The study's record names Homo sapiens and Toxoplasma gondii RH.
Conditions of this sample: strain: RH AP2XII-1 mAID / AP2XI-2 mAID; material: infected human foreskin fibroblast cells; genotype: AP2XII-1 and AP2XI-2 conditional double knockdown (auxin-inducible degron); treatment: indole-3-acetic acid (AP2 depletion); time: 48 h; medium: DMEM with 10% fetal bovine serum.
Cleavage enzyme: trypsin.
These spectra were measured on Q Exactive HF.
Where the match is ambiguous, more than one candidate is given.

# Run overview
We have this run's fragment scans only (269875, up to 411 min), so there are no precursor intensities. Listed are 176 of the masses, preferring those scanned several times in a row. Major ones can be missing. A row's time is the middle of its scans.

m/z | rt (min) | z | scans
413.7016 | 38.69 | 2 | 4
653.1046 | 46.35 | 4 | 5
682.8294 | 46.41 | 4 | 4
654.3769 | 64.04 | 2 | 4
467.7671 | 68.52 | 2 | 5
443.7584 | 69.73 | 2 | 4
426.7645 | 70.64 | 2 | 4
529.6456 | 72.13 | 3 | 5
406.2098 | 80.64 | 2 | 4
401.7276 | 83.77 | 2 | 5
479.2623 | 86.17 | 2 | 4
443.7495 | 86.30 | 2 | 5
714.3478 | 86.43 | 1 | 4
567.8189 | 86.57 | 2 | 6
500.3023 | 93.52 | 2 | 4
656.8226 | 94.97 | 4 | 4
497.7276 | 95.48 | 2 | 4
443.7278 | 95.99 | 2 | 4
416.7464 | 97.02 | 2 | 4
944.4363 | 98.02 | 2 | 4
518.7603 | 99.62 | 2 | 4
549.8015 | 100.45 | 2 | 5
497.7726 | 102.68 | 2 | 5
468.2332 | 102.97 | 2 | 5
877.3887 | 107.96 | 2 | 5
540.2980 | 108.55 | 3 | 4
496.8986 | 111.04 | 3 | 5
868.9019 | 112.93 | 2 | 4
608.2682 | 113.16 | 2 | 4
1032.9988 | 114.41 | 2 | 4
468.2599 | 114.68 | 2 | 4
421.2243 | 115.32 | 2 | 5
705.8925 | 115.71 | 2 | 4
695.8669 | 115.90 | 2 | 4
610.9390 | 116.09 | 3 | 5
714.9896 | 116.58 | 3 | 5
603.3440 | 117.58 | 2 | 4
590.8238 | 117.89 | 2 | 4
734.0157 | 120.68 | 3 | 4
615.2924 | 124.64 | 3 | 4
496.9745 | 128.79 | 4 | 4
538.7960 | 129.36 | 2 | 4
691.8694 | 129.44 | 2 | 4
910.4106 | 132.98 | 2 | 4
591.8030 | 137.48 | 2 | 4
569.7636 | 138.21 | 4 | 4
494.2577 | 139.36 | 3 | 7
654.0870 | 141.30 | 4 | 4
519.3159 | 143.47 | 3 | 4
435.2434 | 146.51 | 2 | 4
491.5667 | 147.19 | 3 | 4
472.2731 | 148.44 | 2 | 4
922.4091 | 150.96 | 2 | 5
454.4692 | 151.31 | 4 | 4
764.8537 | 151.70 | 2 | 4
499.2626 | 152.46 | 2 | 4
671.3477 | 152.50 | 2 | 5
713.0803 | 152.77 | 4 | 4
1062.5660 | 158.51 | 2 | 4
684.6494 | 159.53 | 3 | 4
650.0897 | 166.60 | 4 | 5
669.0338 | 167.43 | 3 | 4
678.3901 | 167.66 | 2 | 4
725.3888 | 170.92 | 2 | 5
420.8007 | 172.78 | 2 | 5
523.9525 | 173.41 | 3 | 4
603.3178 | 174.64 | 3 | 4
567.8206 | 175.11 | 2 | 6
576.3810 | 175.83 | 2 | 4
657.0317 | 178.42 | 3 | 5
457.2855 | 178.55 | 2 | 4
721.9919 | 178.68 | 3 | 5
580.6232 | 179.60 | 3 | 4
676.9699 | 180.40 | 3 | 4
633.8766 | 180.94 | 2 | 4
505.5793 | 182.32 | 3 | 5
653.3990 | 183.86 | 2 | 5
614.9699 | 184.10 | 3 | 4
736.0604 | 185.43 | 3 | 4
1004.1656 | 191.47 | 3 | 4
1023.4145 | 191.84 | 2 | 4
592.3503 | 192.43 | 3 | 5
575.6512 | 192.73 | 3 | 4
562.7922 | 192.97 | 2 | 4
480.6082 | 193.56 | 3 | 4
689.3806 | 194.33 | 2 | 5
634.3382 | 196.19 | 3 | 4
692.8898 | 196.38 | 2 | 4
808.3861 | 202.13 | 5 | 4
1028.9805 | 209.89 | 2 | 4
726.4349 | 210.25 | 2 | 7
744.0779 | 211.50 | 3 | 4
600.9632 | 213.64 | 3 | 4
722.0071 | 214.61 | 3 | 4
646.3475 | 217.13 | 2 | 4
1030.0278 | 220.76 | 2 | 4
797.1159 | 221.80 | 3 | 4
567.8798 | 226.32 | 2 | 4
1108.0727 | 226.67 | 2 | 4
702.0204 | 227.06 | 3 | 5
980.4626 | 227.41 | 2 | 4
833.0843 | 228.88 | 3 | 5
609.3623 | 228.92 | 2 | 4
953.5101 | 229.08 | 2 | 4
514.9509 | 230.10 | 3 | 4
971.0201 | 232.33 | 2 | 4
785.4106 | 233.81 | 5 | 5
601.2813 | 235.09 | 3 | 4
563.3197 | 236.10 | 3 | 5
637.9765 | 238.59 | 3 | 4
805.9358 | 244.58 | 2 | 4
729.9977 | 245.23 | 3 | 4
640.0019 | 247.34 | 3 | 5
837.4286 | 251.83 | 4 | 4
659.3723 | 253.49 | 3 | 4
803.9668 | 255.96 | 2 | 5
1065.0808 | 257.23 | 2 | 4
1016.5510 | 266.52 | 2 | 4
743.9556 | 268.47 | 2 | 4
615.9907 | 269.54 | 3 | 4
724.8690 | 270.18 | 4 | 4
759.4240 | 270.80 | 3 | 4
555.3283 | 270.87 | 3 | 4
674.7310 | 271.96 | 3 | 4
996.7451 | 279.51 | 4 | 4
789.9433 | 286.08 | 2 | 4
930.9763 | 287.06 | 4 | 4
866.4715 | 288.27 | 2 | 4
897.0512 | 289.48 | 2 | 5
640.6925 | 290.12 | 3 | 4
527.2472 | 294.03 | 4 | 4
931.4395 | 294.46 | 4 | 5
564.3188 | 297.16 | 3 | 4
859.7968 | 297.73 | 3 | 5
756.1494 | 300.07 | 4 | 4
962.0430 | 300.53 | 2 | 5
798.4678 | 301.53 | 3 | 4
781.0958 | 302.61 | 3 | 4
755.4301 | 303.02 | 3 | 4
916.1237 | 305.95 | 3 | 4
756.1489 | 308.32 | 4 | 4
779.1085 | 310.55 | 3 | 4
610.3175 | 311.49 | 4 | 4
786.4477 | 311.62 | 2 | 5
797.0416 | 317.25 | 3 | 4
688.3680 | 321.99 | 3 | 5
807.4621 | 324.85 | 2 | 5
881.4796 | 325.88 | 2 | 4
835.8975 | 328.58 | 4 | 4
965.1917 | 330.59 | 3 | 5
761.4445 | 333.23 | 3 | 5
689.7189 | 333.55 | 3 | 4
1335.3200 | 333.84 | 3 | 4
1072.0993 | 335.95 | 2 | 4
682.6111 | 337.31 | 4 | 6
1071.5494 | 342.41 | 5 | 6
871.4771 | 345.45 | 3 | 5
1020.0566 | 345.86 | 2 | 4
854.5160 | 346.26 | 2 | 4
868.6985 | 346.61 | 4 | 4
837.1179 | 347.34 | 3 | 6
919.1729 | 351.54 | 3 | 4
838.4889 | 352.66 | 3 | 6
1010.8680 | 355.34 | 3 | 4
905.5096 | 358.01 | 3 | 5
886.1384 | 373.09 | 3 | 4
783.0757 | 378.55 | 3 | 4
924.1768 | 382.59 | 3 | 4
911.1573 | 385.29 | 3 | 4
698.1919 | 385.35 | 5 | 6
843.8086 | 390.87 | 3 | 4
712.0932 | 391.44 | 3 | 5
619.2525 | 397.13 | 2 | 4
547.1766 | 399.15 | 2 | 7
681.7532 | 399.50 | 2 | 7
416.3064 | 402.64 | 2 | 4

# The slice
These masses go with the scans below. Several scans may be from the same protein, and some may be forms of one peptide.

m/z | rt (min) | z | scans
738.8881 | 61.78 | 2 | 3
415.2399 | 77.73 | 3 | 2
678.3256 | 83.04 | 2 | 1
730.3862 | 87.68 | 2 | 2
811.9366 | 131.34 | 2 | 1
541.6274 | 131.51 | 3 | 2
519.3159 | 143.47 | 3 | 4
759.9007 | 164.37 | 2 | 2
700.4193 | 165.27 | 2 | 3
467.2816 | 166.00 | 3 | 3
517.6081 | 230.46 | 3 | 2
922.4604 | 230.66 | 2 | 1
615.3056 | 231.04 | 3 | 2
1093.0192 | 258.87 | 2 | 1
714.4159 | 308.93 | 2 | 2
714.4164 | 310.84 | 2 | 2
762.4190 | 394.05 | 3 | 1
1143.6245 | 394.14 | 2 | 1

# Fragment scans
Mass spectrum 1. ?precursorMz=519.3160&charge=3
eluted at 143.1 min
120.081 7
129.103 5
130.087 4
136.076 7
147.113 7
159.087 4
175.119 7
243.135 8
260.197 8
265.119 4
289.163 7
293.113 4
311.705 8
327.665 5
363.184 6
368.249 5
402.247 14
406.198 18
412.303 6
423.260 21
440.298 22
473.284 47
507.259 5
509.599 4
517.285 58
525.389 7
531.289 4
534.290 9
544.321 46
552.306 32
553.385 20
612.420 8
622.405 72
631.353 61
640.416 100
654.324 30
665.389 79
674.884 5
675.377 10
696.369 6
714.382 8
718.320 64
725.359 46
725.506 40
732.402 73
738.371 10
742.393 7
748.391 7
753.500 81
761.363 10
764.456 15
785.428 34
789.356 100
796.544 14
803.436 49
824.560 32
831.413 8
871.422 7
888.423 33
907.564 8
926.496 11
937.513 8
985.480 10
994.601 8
Top hit: RAVILSLATSAAIGGR 99%
Fragment annotation: y1 = 175.119, y3 = 289.163, b6-H2O++ = 311.705, b7-H2O++ = 368.249, y4 = 402.247, a4 = 412.303, b4 = 440.298, y5 = 473.284, a5 = 525.389, y6 = 544.321, b5 = 553.385, a6 = 612.420, b6-H2O = 622.405, y7 = 631.353, b6 = 640.416, a7 = 725.506, y8 = 732.402, b7 = 753.500, y9-H2O = 785.428, y9 = 803.436, b10-H2O = 994.601
Likely co-fragmented peptide: GM(ox)LREDAVLEYLK, charge 3, m/z 518.27; its peaks: y1 = 147.113, y2 = 260.197, y3 = 423.260, y4 = 552.306, y5 = 665.389, b6 = 718.320, y6 = 764.456, b7 = 789.356, b8 = 888.423

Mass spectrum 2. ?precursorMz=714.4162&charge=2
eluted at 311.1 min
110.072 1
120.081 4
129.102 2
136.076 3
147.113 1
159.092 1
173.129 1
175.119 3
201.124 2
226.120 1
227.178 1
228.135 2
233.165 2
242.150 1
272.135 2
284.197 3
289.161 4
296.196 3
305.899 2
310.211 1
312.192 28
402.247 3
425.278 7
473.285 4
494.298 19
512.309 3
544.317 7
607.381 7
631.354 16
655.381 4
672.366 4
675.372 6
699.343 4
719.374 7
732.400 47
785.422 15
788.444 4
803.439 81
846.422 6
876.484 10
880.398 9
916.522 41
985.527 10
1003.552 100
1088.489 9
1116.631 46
Compared with scan 1, the neutral mass is about 128.11 Da lighter. The peaks in common include that scan's y1, y3, y4, y5, y6, y7, y8 and y9. Shifted by that mass: scan 1's b4 to 312.192 (b3 here), b5 to 425.278 (b4 here), b6 to 512.309 (b5 here).
Top hit: (fo)-AVILSLATSAAIGGR 85%
Fragment annotation: int(LS-CO) = 173.129, y1 = 175.119, int(LS) = 201.124, int(IL) = 227.178, int(IGG) = 228.135, int(AIG) = 242.150, y3-NH3 = 272.135, a3 = 284.197, y3 = 289.161, b3 = 312.192, y4 = 402.247, b4 = 425.278, y5 = 473.285, b5-H2O = 494.298, b5 = 512.309, y6 = 544.317, b6-H2O = 607.381, y7 = 631.354, y8 = 732.400, y9-H2O = 785.422, y9 = 803.439, y10 = 916.522, y11 = 1003.552, y12 = 1116.631

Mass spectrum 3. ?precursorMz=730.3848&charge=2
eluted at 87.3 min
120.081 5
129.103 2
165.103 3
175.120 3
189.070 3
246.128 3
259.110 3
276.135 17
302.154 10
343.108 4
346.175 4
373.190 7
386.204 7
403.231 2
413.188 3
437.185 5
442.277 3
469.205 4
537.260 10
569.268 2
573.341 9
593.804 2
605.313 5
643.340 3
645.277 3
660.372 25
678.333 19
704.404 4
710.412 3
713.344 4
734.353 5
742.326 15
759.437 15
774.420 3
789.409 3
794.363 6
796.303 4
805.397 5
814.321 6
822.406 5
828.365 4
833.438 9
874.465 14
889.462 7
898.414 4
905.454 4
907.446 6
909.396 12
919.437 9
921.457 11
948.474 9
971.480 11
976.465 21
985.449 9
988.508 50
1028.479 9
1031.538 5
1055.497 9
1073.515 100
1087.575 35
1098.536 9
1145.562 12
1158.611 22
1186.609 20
Top hit: GMLAVNDVSGLQQK 99%
Fragment annotation: y1-H2O = 129.103, b2 = 189.070, b3 = 302.154, b4 = 373.190, y3-NH3 = 386.204, y3 = 403.231, y5 = 573.341, y6-NH3 = 643.340, y6 = 660.372, y7 = 759.437, y8 = 874.465, y9-NH3 = 971.480, y9 = 988.508, y10 = 1087.575, y11 = 1158.611

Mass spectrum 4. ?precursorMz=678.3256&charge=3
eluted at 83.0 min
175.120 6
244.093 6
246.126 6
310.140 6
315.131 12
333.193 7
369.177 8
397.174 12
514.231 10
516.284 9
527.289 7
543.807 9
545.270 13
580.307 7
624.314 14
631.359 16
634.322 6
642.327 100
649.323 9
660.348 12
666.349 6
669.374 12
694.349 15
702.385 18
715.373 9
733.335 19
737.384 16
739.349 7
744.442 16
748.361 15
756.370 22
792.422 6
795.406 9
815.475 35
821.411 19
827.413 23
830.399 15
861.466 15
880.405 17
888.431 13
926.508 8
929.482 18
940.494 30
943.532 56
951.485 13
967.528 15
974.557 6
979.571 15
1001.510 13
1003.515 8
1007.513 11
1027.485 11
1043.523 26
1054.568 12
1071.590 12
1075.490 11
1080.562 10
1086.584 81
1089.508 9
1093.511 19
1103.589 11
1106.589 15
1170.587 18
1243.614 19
Top hit: no confident match
Seems to contain ions of: QDAVLANPPDWK, charge 2, m/z 677.34; its peaks: b2 = 244.093, b3 = 315.131, y2 = 333.193, y4 = 545.270, y5 = 642.327, y6 = 756.370, y8 = 940.494

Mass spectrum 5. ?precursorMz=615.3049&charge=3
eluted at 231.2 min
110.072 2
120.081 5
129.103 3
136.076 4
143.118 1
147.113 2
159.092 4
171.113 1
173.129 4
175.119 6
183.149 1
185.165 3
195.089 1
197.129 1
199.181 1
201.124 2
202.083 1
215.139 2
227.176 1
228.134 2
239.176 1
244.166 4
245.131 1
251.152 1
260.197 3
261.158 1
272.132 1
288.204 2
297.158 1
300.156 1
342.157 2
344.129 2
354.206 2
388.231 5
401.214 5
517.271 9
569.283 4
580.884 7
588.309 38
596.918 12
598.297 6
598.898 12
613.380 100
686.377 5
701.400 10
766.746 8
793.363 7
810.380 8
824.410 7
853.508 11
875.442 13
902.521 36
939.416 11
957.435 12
Top hit: ESFLHVDEWLAEVNR 90%
Fragment annotation: immonium H = 110.072, immonium F = 120.081, immonium W = 159.092, y1 = 175.119, y2-NH3 = 272.132, int(AEV) = 300.156, y3 = 388.231, y4 = 517.271, y5 = 588.309, y6 = 701.400, b7-H2O = 810.380, b8-H2O = 939.416, b8 = 957.435

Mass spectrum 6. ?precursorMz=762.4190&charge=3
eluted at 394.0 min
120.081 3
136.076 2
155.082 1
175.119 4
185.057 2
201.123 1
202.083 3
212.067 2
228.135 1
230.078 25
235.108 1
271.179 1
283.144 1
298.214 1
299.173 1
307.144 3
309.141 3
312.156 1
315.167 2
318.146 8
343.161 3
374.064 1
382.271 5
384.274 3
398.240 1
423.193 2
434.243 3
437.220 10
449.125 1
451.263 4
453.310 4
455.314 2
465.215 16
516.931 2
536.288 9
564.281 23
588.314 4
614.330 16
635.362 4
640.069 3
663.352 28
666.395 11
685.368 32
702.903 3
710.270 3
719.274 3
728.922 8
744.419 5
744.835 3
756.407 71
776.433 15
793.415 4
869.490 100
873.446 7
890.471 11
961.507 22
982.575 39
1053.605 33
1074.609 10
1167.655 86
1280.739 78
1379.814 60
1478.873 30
Top hit: DNIPGYFVVINAILAAYYIR 99%
Fragment annotation: immonium F = 120.081, immonium Y = 136.076, int(PG) = 155.082, y1 = 175.119, a2 = 202.083, b2-H2O = 212.067, int(NI) = 228.135, b2 = 230.078, int(AY) = 235.108, y2-NH3 = 271.179, int(AIL) = 298.214, int(INA) = 299.173, a3 = 315.167, int(PGY) = 318.146, b3 = 343.161, int(VINA) = 398.240, b4-NH3 = 423.193, y3-NH3 = 434.243, y3 = 451.263, int(PGYF) = 465.215, int(PGYFV) = 564.281, y4 = 614.330, int(PGYFVV) = 663.352, y5 = 685.368, y6 = 756.407, y7 = 869.490, y8 = 982.575, y9 = 1053.605, y10 = 1167.655, y11 = 1280.739, y12 = 1379.814, y13 = 1478.873

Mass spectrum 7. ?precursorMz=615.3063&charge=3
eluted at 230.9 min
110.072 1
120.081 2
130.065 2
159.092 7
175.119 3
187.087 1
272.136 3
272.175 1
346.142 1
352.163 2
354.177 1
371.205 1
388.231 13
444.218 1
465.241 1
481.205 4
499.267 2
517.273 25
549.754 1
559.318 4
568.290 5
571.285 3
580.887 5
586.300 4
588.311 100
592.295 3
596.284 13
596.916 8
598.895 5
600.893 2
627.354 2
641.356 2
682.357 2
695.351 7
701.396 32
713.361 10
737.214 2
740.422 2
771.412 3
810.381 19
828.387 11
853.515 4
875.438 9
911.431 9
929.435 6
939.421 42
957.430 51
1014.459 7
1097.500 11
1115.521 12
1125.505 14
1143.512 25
Same precursor as scan 5 and at about the same time. The peaks in common include scan 5's b8, y1, y3, y4, y5 and y6.
Top hit: ESFLHVDEWLAEVNR 99%
Fragment annotation: immonium H = 110.072, immonium F = 120.081, immonium W = 159.092, y1 = 175.119, y2-NH3 = 272.136, b3-H2O = 346.142, int(HVD) = 352.163, y3-NH3 = 371.205, y3 = 388.231, int(HVDE) = 481.205, y4-H2O = 499.267, y4 = 517.273, y5-NH3 = 571.285, y5 = 588.311, b5-H2O = 596.284, b6-H2O = 695.351, y6 = 701.396, b6 = 713.361, b7-H2O = 810.381, b7 = 828.387, a8 = 929.435, b8-H2O = 939.421, b8 = 957.430, a9 = 1115.521, b9-H2O = 1125.505, b9 = 1143.512

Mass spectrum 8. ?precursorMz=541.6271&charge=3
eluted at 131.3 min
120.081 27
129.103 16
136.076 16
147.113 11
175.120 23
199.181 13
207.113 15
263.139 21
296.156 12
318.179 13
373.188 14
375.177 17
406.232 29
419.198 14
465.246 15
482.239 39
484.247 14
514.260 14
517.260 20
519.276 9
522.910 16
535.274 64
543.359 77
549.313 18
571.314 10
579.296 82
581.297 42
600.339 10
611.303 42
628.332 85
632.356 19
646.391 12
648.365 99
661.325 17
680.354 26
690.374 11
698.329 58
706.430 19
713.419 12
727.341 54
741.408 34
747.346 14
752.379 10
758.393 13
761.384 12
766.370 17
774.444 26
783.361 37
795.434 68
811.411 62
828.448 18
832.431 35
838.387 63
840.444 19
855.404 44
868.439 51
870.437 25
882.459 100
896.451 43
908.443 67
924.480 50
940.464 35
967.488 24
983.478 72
Top hit: KAEELGISFIETSAK 99%
Fragment annotation: immonium F = 120.081, y1-H2O = 129.103, y1 = 147.113, y4 = 406.232, y5-H2O = 517.260, y5 = 535.274, b5 = 571.314, a6 = 600.339, b6-NH3 = 611.303, b6 = 628.332, y6 = 648.365, a7 = 713.419, b7 = 741.408, y7 = 795.434, b8 = 828.448, y8 = 882.459
Likely co-fragmented peptide: LLQDFFNGK, charge 2, m/z 541.29; its peaks: y3 = 318.179, y4 = 465.246, y6 = 727.341, y7 = 855.404

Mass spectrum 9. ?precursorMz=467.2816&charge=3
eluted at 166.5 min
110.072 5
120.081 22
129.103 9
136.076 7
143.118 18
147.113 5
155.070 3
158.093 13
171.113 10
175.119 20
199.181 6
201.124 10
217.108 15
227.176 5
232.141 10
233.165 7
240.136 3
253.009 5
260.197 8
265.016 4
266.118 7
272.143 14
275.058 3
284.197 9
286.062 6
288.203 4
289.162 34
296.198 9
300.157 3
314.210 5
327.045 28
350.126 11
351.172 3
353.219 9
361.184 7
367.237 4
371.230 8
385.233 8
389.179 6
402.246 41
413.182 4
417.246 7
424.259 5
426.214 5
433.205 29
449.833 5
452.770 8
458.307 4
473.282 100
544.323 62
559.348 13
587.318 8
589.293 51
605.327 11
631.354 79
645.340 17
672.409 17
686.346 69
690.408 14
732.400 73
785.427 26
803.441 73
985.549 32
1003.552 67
Compared with scan 2, the neutral mass is about 27.99 Da lighter. Recurring here: scan 2's y3, y4, y5, y6, y7, y8, y9 and y11. Shifted by that mass: that scan's b3 to 284.197.
Top hit: AVILSLATSAAIGGR 99%
Fragment annotation: a2 = 143.118, y1-NH3 = 158.093, b2 = 171.113, y1 = 175.119, int(IL-CO) = 199.181, int(LS) = 201.124, int(IL) = 227.176, y2 = 232.141, b3 = 284.197, y3 = 289.162, int(ILS-H2O) = 296.198, int(ILS) = 314.210, y4 = 402.246, y5 = 473.282, y6 = 544.323, y7 = 631.354, y8 = 732.400, y9-H2O = 785.427, y9 = 803.441, y11-H2O = 985.549, y11 = 1003.552

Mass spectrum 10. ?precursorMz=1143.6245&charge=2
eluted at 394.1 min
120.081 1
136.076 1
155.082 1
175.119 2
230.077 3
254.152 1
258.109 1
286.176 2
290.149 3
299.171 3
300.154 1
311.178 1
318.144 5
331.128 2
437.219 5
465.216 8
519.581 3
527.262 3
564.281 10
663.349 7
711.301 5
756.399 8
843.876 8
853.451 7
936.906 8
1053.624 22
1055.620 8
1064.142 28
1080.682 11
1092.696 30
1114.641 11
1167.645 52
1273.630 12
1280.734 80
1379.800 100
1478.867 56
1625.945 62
Top hit: DNIPGYFVVINAILAAYYIR as its M+1 isotope 90%
Fragment annotation: immonium F = 120.081, immonium Y = 136.076, int(PG) = 155.082, y1 = 175.119, b2 = 230.077, int(INA) = 299.171, int(PGY) = 318.144, int(PGYF) = 465.216, int(PGYFV) = 564.281, int(PGYFVV) = 663.349, y6 = 756.399, y9 = 1053.624, y10 = 1167.645, y11 = 1280.734, y12 = 1379.800, y13 = 1478.867, y14 = 1625.945

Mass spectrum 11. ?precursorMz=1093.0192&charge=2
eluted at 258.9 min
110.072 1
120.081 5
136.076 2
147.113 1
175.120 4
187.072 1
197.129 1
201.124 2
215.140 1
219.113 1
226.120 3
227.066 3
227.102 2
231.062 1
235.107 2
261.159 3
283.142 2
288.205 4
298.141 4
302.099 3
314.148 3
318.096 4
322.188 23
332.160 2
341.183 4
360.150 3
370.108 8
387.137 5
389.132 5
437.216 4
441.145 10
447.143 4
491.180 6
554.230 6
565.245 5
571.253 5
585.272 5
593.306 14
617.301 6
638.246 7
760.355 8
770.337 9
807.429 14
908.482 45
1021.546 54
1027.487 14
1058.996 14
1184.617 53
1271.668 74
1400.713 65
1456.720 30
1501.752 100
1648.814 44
Top hit: FSDDAFTESYITTIGVDFR as its M+1 isotope 99%
Fragment annotation: immonium F = 120.081, immonium Y = 136.076, y1 = 175.120, int(DA) = 187.072, int(IT-H2O) = 197.129, int(IT) = 215.140, int(AF) = 219.113, int(DD) = 231.062, b2 = 235.107, int(DDA) = 302.099, int(SDD) = 318.096, y2 = 322.188, int(SDDA) = 389.132, y3 = 437.216, b4-H2O = 447.143, y5 = 593.306, y7 = 807.429, y8 = 908.482, y10 = 1184.617, y11 = 1271.668, y12 = 1400.713, y13 = 1501.752, y14 = 1648.814

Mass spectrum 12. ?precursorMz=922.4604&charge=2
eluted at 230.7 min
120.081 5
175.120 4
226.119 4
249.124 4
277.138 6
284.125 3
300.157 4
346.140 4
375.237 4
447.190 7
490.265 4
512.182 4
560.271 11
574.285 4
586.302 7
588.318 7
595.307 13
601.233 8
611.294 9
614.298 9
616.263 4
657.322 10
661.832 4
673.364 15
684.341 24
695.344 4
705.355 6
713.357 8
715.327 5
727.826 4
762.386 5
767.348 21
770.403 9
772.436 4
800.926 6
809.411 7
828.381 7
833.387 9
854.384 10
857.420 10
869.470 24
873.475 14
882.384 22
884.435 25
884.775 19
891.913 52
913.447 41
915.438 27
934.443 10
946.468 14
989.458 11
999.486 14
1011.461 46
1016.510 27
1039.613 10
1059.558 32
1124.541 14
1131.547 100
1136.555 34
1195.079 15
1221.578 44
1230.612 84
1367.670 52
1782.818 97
Same neutral mass as scan 7, in a different charge state and at about the same time. The peaks in common include scan 7's b6, b7, y1 and y5.
Top hit: ESFLHVDEWLAEVNR 90%
Fragment annotation: immonium F = 120.081, y1 = 175.120, int(AEV) = 300.157, b3-H2O = 346.140, a5 = 586.302, y5 = 588.318, b5 = 614.298, y11++ = 684.341, b6-H2O = 695.344, b6 = 713.357, b7 = 828.381, y7-H2O = 869.470, parent-H2O++ = 913.447, y8-NH3 = 999.486, y8 = 1016.510, y9 = 1131.547, y10 = 1230.612, y11 = 1367.670
Likely co-fragmented peptide: LPPGEYILVPSTFEPNKDGDFC(cam)IR, charge 3, m/z 922.13; its peaks: y4 = 595.307, b6 = 657.322, y6 = 767.348, y7 = 882.384, y10 = 1221.578, y15 = 1782.818

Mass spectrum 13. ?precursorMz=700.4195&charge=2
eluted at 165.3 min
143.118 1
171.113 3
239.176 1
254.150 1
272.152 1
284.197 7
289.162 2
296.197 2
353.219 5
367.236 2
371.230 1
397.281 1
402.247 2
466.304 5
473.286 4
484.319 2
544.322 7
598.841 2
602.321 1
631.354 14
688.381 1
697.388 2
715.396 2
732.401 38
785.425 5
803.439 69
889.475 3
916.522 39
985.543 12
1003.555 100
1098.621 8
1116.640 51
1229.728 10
The same neutral mass as scan 9, in a different charge state. Recurring here: that scan's y3, y4, y5, y6, y7, y8, y9 and y11.
Top hit: AVILSLATSAAIGGR 99%
Fragment annotation: a2 = 143.118, b2 = 171.113, b3 = 284.197, y3 = 289.162, b4 = 397.281, y4 = 402.247, b5-H2O = 466.304, y5 = 473.286, b5 = 484.319, y6 = 544.322, y7 = 631.354, y8 = 732.401, y9-H2O = 785.425, y9 = 803.439, y10 = 916.522, y11-H2O = 985.543, y11 = 1003.555, y12-H2O = 1098.621, y12 = 1116.640, y13 = 1229.728

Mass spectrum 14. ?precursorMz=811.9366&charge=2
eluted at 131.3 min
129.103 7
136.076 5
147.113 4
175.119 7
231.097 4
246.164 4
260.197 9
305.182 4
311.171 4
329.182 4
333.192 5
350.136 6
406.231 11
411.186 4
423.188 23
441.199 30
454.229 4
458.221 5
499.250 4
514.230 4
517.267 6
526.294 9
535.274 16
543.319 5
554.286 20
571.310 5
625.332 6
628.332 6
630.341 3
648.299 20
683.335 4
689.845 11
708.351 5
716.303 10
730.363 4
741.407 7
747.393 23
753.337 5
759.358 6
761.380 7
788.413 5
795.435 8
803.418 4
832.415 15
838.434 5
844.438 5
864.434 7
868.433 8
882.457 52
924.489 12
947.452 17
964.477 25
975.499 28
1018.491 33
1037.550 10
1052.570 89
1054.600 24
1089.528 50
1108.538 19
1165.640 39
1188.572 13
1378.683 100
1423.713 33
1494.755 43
Same neutral mass as scan 8, in a different charge state and at about the same time. Shared peaks include that scan's b5, b6, b7, y1, y4, y5, y7 and y8.
Top hit: KAEELGISFIETSAK 99%
Fragment annotation: y1-H2O = 129.103, y1 = 147.113, int(ET) = 231.097, y3 = 305.182, b3-H2O = 311.171, b3 = 329.182, y4 = 406.231, b4-NH3 = 441.199, b4 = 458.221, y5-H2O = 517.267, y5 = 535.274, b5-NH3 = 554.286, b5 = 571.310, b6 = 628.332, y6-H2O = 630.341, b14-NH3++ = 730.363, b7 = 741.407, y7 = 795.435, parent-NH3++ = 803.418, y8-H2O = 864.434, y8 = 882.457, b9 = 975.499, y10 = 1052.570, y11 = 1165.640, y13 = 1423.713, y14 = 1494.755
Likely co-fragmented peptide: MATEVAADALGEEWK, charge 2, m/z 810.88; its peaks: y2 = 333.192, y5 = 648.299, y6 = 761.380, y7 = 832.415, y8 = 947.452, y9 = 1018.491, y10 = 1089.528

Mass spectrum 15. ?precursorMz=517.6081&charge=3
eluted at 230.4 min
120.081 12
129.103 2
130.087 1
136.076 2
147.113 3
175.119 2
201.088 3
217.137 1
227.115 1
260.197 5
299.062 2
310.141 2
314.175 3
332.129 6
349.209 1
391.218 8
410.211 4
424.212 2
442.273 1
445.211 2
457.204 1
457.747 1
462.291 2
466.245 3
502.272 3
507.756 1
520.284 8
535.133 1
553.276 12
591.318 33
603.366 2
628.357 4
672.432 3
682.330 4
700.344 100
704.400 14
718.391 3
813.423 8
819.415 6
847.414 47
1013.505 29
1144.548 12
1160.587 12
Top hit: FSRPPDFLAEMLK 99%
Fragment annotation: immonium F = 120.081, y1-H2O = 129.103, y1-NH3 = 130.087, y1 = 147.113, int(AE) = 201.088, y2 = 260.197, int(PPD) = 310.141, int(LAE) = 314.175, int(AEM) = 332.129, b7++ = 424.212, int(LAEM) = 445.211, int(RPPD) = 466.245, y4-H2O = 502.272, b9-NH3++ = 507.756, y4 = 520.284, y5 = 591.318, b6-H2O = 682.330, b6 = 700.344, y6 = 704.400, a7 = 819.415, b7 = 847.414, b10 = 1160.587

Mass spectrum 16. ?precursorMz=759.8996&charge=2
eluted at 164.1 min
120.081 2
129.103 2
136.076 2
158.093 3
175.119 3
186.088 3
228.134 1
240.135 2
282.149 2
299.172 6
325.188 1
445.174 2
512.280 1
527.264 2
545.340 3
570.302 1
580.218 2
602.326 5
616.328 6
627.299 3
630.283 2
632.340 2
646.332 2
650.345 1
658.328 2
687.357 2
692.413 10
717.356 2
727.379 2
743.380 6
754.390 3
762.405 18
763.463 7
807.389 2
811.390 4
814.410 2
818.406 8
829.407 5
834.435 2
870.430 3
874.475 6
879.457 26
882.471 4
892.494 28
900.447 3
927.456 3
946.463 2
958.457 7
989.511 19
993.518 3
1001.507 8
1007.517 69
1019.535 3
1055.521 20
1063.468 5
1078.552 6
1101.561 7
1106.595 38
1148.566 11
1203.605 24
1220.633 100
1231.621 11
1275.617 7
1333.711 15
Top hit: NAINVDEAFTVVAR 99%
Fragment annotation: immonium F = 120.081, a2 = 158.093, y1 = 175.119, b2 = 186.088, int(IN) = 228.134, b3-NH3 = 282.149, b3 = 299.172, b5 = 512.280, y5 = 545.340, b6 = 627.299, y6 = 692.413, y8-H2O = 874.475, y8 = 892.494, y9-H2O = 989.511, y9 = 1007.517, y10 = 1106.595, y11-NH3 = 1203.605, y11 = 1220.633, y12 = 1333.711

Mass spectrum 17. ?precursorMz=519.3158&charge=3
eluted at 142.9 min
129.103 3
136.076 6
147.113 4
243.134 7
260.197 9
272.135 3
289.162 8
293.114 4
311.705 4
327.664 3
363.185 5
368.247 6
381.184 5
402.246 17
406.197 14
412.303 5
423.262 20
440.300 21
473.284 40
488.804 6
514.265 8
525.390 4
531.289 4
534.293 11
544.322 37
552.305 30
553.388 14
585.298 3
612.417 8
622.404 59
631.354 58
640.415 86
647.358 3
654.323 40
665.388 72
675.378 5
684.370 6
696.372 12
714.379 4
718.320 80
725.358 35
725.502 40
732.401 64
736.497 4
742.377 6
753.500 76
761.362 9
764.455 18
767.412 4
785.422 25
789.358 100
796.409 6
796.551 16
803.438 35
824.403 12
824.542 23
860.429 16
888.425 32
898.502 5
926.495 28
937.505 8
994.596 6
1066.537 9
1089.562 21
The same precursor as scan 1 and at about the same time. The peaks in common include that scan's b7, y3, y4, y5, y6, y7, y8 and y9.
Top hit: RAVILSLATSAAIGGR 99%
Fragment annotation: y3-NH3 = 272.135, y3 = 289.162, b6-H2O++ = 311.705, b7-H2O++ = 368.247, y4 = 402.246, a4 = 412.303, b4 = 440.300, y5 = 473.284, a5 = 525.390, y6 = 544.322, b5 = 553.388, a6 = 612.417, b6-H2O = 622.404, y7 = 631.354, b6 = 640.415, a7 = 725.502, y8 = 732.401, b7 = 753.500, y9-H2O = 785.422, y9 = 803.438, b8 = 824.542
Likely co-fragmented peptide: GM(ox)LREDAVLEYLK, charge 3, m/z 518.27; its peaks: y1 = 147.113, y2 = 260.197, y3 = 423.262, y4 = 552.305, y5 = 665.388, b6 = 718.320, y6 = 764.455, b7 = 789.358, b8 = 888.425

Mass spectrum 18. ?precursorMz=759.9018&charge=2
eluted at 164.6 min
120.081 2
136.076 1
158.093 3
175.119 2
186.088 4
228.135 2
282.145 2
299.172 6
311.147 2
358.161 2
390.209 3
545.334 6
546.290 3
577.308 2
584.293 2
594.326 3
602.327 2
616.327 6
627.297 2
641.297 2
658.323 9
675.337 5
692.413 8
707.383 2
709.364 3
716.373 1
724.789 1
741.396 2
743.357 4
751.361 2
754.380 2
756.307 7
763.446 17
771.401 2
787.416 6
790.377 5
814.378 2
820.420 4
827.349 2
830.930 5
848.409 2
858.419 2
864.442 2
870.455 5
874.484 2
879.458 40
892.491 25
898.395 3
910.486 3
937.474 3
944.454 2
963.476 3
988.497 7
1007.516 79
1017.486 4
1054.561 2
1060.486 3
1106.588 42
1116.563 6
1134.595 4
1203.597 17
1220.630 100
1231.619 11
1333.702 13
Same precursor as scan 16. The peaks in common include scan 16's b3, y1, y6, y8, y9, y10, y11 and y12.
Top hit: NAINVDEAFTVVAR 99%
Fragment annotation: immonium F = 120.081, a2 = 158.093, y1 = 175.119, b2 = 186.088, int(IN) = 228.135, b3-NH3 = 282.145, b3 = 299.172, y6 = 692.413, y7 = 763.446, y8-H2O = 874.484, y8 = 892.491, y9 = 1007.516, y10 = 1106.588, y11-NH3 = 1203.597, y11 = 1220.630, y12 = 1333.702

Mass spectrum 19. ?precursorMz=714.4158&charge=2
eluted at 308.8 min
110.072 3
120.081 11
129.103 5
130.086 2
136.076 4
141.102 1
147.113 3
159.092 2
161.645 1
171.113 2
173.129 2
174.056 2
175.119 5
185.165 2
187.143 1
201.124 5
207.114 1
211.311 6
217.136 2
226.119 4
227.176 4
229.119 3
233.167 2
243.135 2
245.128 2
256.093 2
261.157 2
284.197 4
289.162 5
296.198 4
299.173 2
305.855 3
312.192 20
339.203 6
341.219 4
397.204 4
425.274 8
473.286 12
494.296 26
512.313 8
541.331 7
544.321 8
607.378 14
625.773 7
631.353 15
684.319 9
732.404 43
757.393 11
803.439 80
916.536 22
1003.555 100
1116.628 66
The same precursor as scan 2, but 2 min earlier. Recurring here: that scan's y5, y6, y7, y8, y9, y10, y11 and y12.
Top hit: (fo)-AVILSLATSAAIGGR 75%
Fragment annotation: a2 = 171.113, int(LS-CO) = 173.129, y1 = 175.119, int(LS) = 201.124, int(IL) = 227.176, a3 = 284.197, y3 = 289.162, int(AIGG) = 299.173, b3 = 312.192, b4 = 425.274, y5 = 473.286, b5-H2O = 494.296, b5 = 512.313, y6 = 544.321, b6-H2O = 607.378, y7 = 631.353, y8 = 732.404, y9 = 803.439, y10 = 916.536, y11 = 1003.555, y12 = 1116.628

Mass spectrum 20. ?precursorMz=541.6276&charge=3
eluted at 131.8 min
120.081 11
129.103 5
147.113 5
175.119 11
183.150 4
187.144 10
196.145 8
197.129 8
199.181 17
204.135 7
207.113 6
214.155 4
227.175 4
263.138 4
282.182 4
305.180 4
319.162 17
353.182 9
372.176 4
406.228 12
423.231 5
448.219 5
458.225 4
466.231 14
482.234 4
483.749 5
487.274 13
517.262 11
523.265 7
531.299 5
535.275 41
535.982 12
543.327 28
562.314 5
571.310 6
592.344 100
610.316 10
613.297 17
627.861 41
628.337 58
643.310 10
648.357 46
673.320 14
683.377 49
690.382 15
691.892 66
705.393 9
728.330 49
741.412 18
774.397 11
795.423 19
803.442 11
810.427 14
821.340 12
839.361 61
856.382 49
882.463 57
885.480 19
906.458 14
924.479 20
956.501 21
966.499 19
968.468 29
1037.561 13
Same precursor as scan 8. Shared peaks include scan 8's b6, b7, y1, y4, y5, y6, y7 and y8.
Top hit: KAEELGISFIETSAK 99%
Fragment annotation: immonium F = 120.081, y1-H2O = 129.103, y1 = 147.113, y3 = 305.180, int(EEL) = 372.176, y4 = 406.228, b4 = 458.225, y5-H2O = 517.262, y5 = 535.275, b5 = 571.310, b6-H2O = 610.316, b6 = 628.337, y6 = 648.357, b7 = 741.412, y7 = 795.423, b8-H2O = 810.427, y8 = 882.463

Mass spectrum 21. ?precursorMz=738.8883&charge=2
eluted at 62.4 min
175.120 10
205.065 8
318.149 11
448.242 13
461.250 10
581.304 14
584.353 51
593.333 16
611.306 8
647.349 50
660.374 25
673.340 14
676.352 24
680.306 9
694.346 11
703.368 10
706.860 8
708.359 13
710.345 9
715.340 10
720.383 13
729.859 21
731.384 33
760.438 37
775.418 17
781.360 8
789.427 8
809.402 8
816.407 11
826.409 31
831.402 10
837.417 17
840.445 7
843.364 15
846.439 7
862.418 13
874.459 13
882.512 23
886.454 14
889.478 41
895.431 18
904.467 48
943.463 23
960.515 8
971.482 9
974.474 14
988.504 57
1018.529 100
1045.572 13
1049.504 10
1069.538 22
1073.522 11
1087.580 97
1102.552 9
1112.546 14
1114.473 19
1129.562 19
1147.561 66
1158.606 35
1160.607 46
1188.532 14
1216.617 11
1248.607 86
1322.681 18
Top hit: GM(ox)LAVNDVSGLQQK as its M+1 isotope 99%
Fragment annotation: b2 = 205.065, b3 = 318.149, y6 = 660.374, parent-NH3++ = 729.859, b8 = 816.407, y8 = 874.459, y9-NH3 = 971.482, y9 = 988.504, b11 = 1073.522, y10 = 1087.580, y11 = 1158.606

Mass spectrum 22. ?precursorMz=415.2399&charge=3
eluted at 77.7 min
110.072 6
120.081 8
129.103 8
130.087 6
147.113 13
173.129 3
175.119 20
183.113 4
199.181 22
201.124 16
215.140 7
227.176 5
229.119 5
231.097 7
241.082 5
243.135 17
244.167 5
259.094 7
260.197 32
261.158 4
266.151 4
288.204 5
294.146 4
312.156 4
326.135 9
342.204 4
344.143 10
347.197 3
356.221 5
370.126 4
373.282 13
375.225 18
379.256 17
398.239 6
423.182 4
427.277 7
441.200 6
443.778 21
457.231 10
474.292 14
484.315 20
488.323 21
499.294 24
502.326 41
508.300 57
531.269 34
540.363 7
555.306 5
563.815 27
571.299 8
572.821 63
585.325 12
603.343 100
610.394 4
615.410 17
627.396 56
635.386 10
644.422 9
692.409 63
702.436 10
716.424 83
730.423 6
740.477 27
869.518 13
Top hit: VEEELSLLRR 99%
Fragment annotation: y1 = 175.119, a2 = 201.124, b2 = 229.119, y6++ = 379.256, y3-NH3 = 427.277, y7++ = 443.778, y8-H2O++ = 499.294, y8++ = 508.300, y4-NH3 = 540.363, y9-H2O++ = 563.815, y9++ = 572.821, y5-NH3 = 627.396, y5 = 644.422, y6-NH3 = 740.477, y7-NH3 = 869.518

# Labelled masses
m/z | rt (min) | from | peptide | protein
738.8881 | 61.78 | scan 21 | GM(ox)LAVNDVSGLQQK as its M+1 isotope | Probable rRNA-processing protein EBP2 homolog (A0A125YJP4)
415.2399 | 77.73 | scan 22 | VEEELSLLRR | GRA3
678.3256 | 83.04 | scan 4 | unlabelled | -
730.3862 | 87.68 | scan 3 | GMLAVNDVSGLQQK | Probable rRNA-processing protein EBP2 homolog (A0A125YJP4)
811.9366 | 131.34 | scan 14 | KAEELGISFIETSAK | Rab1 protein (A0A125YFT6)
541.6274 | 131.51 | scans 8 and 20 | KAEELGISFIETSAK | Rab1 protein (A0A125YFT6)
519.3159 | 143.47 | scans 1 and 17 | RAVILSLATSAAIGGR | GRA3
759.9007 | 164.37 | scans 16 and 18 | NAINVDEAFTVVAR | Rab1 protein (A0A125YFT6)
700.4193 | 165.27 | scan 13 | AVILSLATSAAIGGR | GRA3
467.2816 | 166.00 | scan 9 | AVILSLATSAAIGGR | GRA3
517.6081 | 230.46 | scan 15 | FSRPPDFLAEMLK | Probable rRNA-processing protein EBP2 homolog (A0A125YJP4)
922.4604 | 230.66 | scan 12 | ESFLHVDEWLAEVNR | Rab1 protein (A0A125YFT6)
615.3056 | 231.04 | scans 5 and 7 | ESFLHVDEWLAEVNR | Rab1 protein (A0A125YFT6)
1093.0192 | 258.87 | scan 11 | FSDDAFTESYITTIGVDFR as its M+1 isotope | Rab1 protein (A0A125YFT6)
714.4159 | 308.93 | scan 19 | (fo)-AVILSLATSAAIGGR (uncertain) | GRA3, if the peptide is right
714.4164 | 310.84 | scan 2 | (fo)-AVILSLATSAAIGGR | GRA3
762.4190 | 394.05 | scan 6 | DNIPGYFVVINAILAAYYIR | GRA3
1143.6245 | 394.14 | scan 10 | DNIPGYFVVINAILAAYYIR as its M+1 isotope | GRA3

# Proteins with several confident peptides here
- Scans 1, 2, 6, 9, 10, 13, 17 and 22: 4 peptides of Dense granule protein 3 (GRA3, B6KEU8, Toxoplasma gondii). These scans cover residues 115-124, 137-152 and 160-179 of its 222 residues. Scan 19 may belong here too.
- Scans 3, 15 and 21: 2 peptides of Probable rRNA-processing protein EBP2 homolog (BN1205_005260, A0A125YJP4, Toxoplasma gondii). These scans cover residues 101-114 and 200-212 of its 349 residues.
- Scans 5, 7, 8, 11, 12, 14, 16, 18 and 20: 4 peptides of Rab1 protein (BN1205_076430, A0A125YFT6, Toxoplasma gondii). These scans cover residues 32-50, 98-112 and 143-171 of its 216 residues.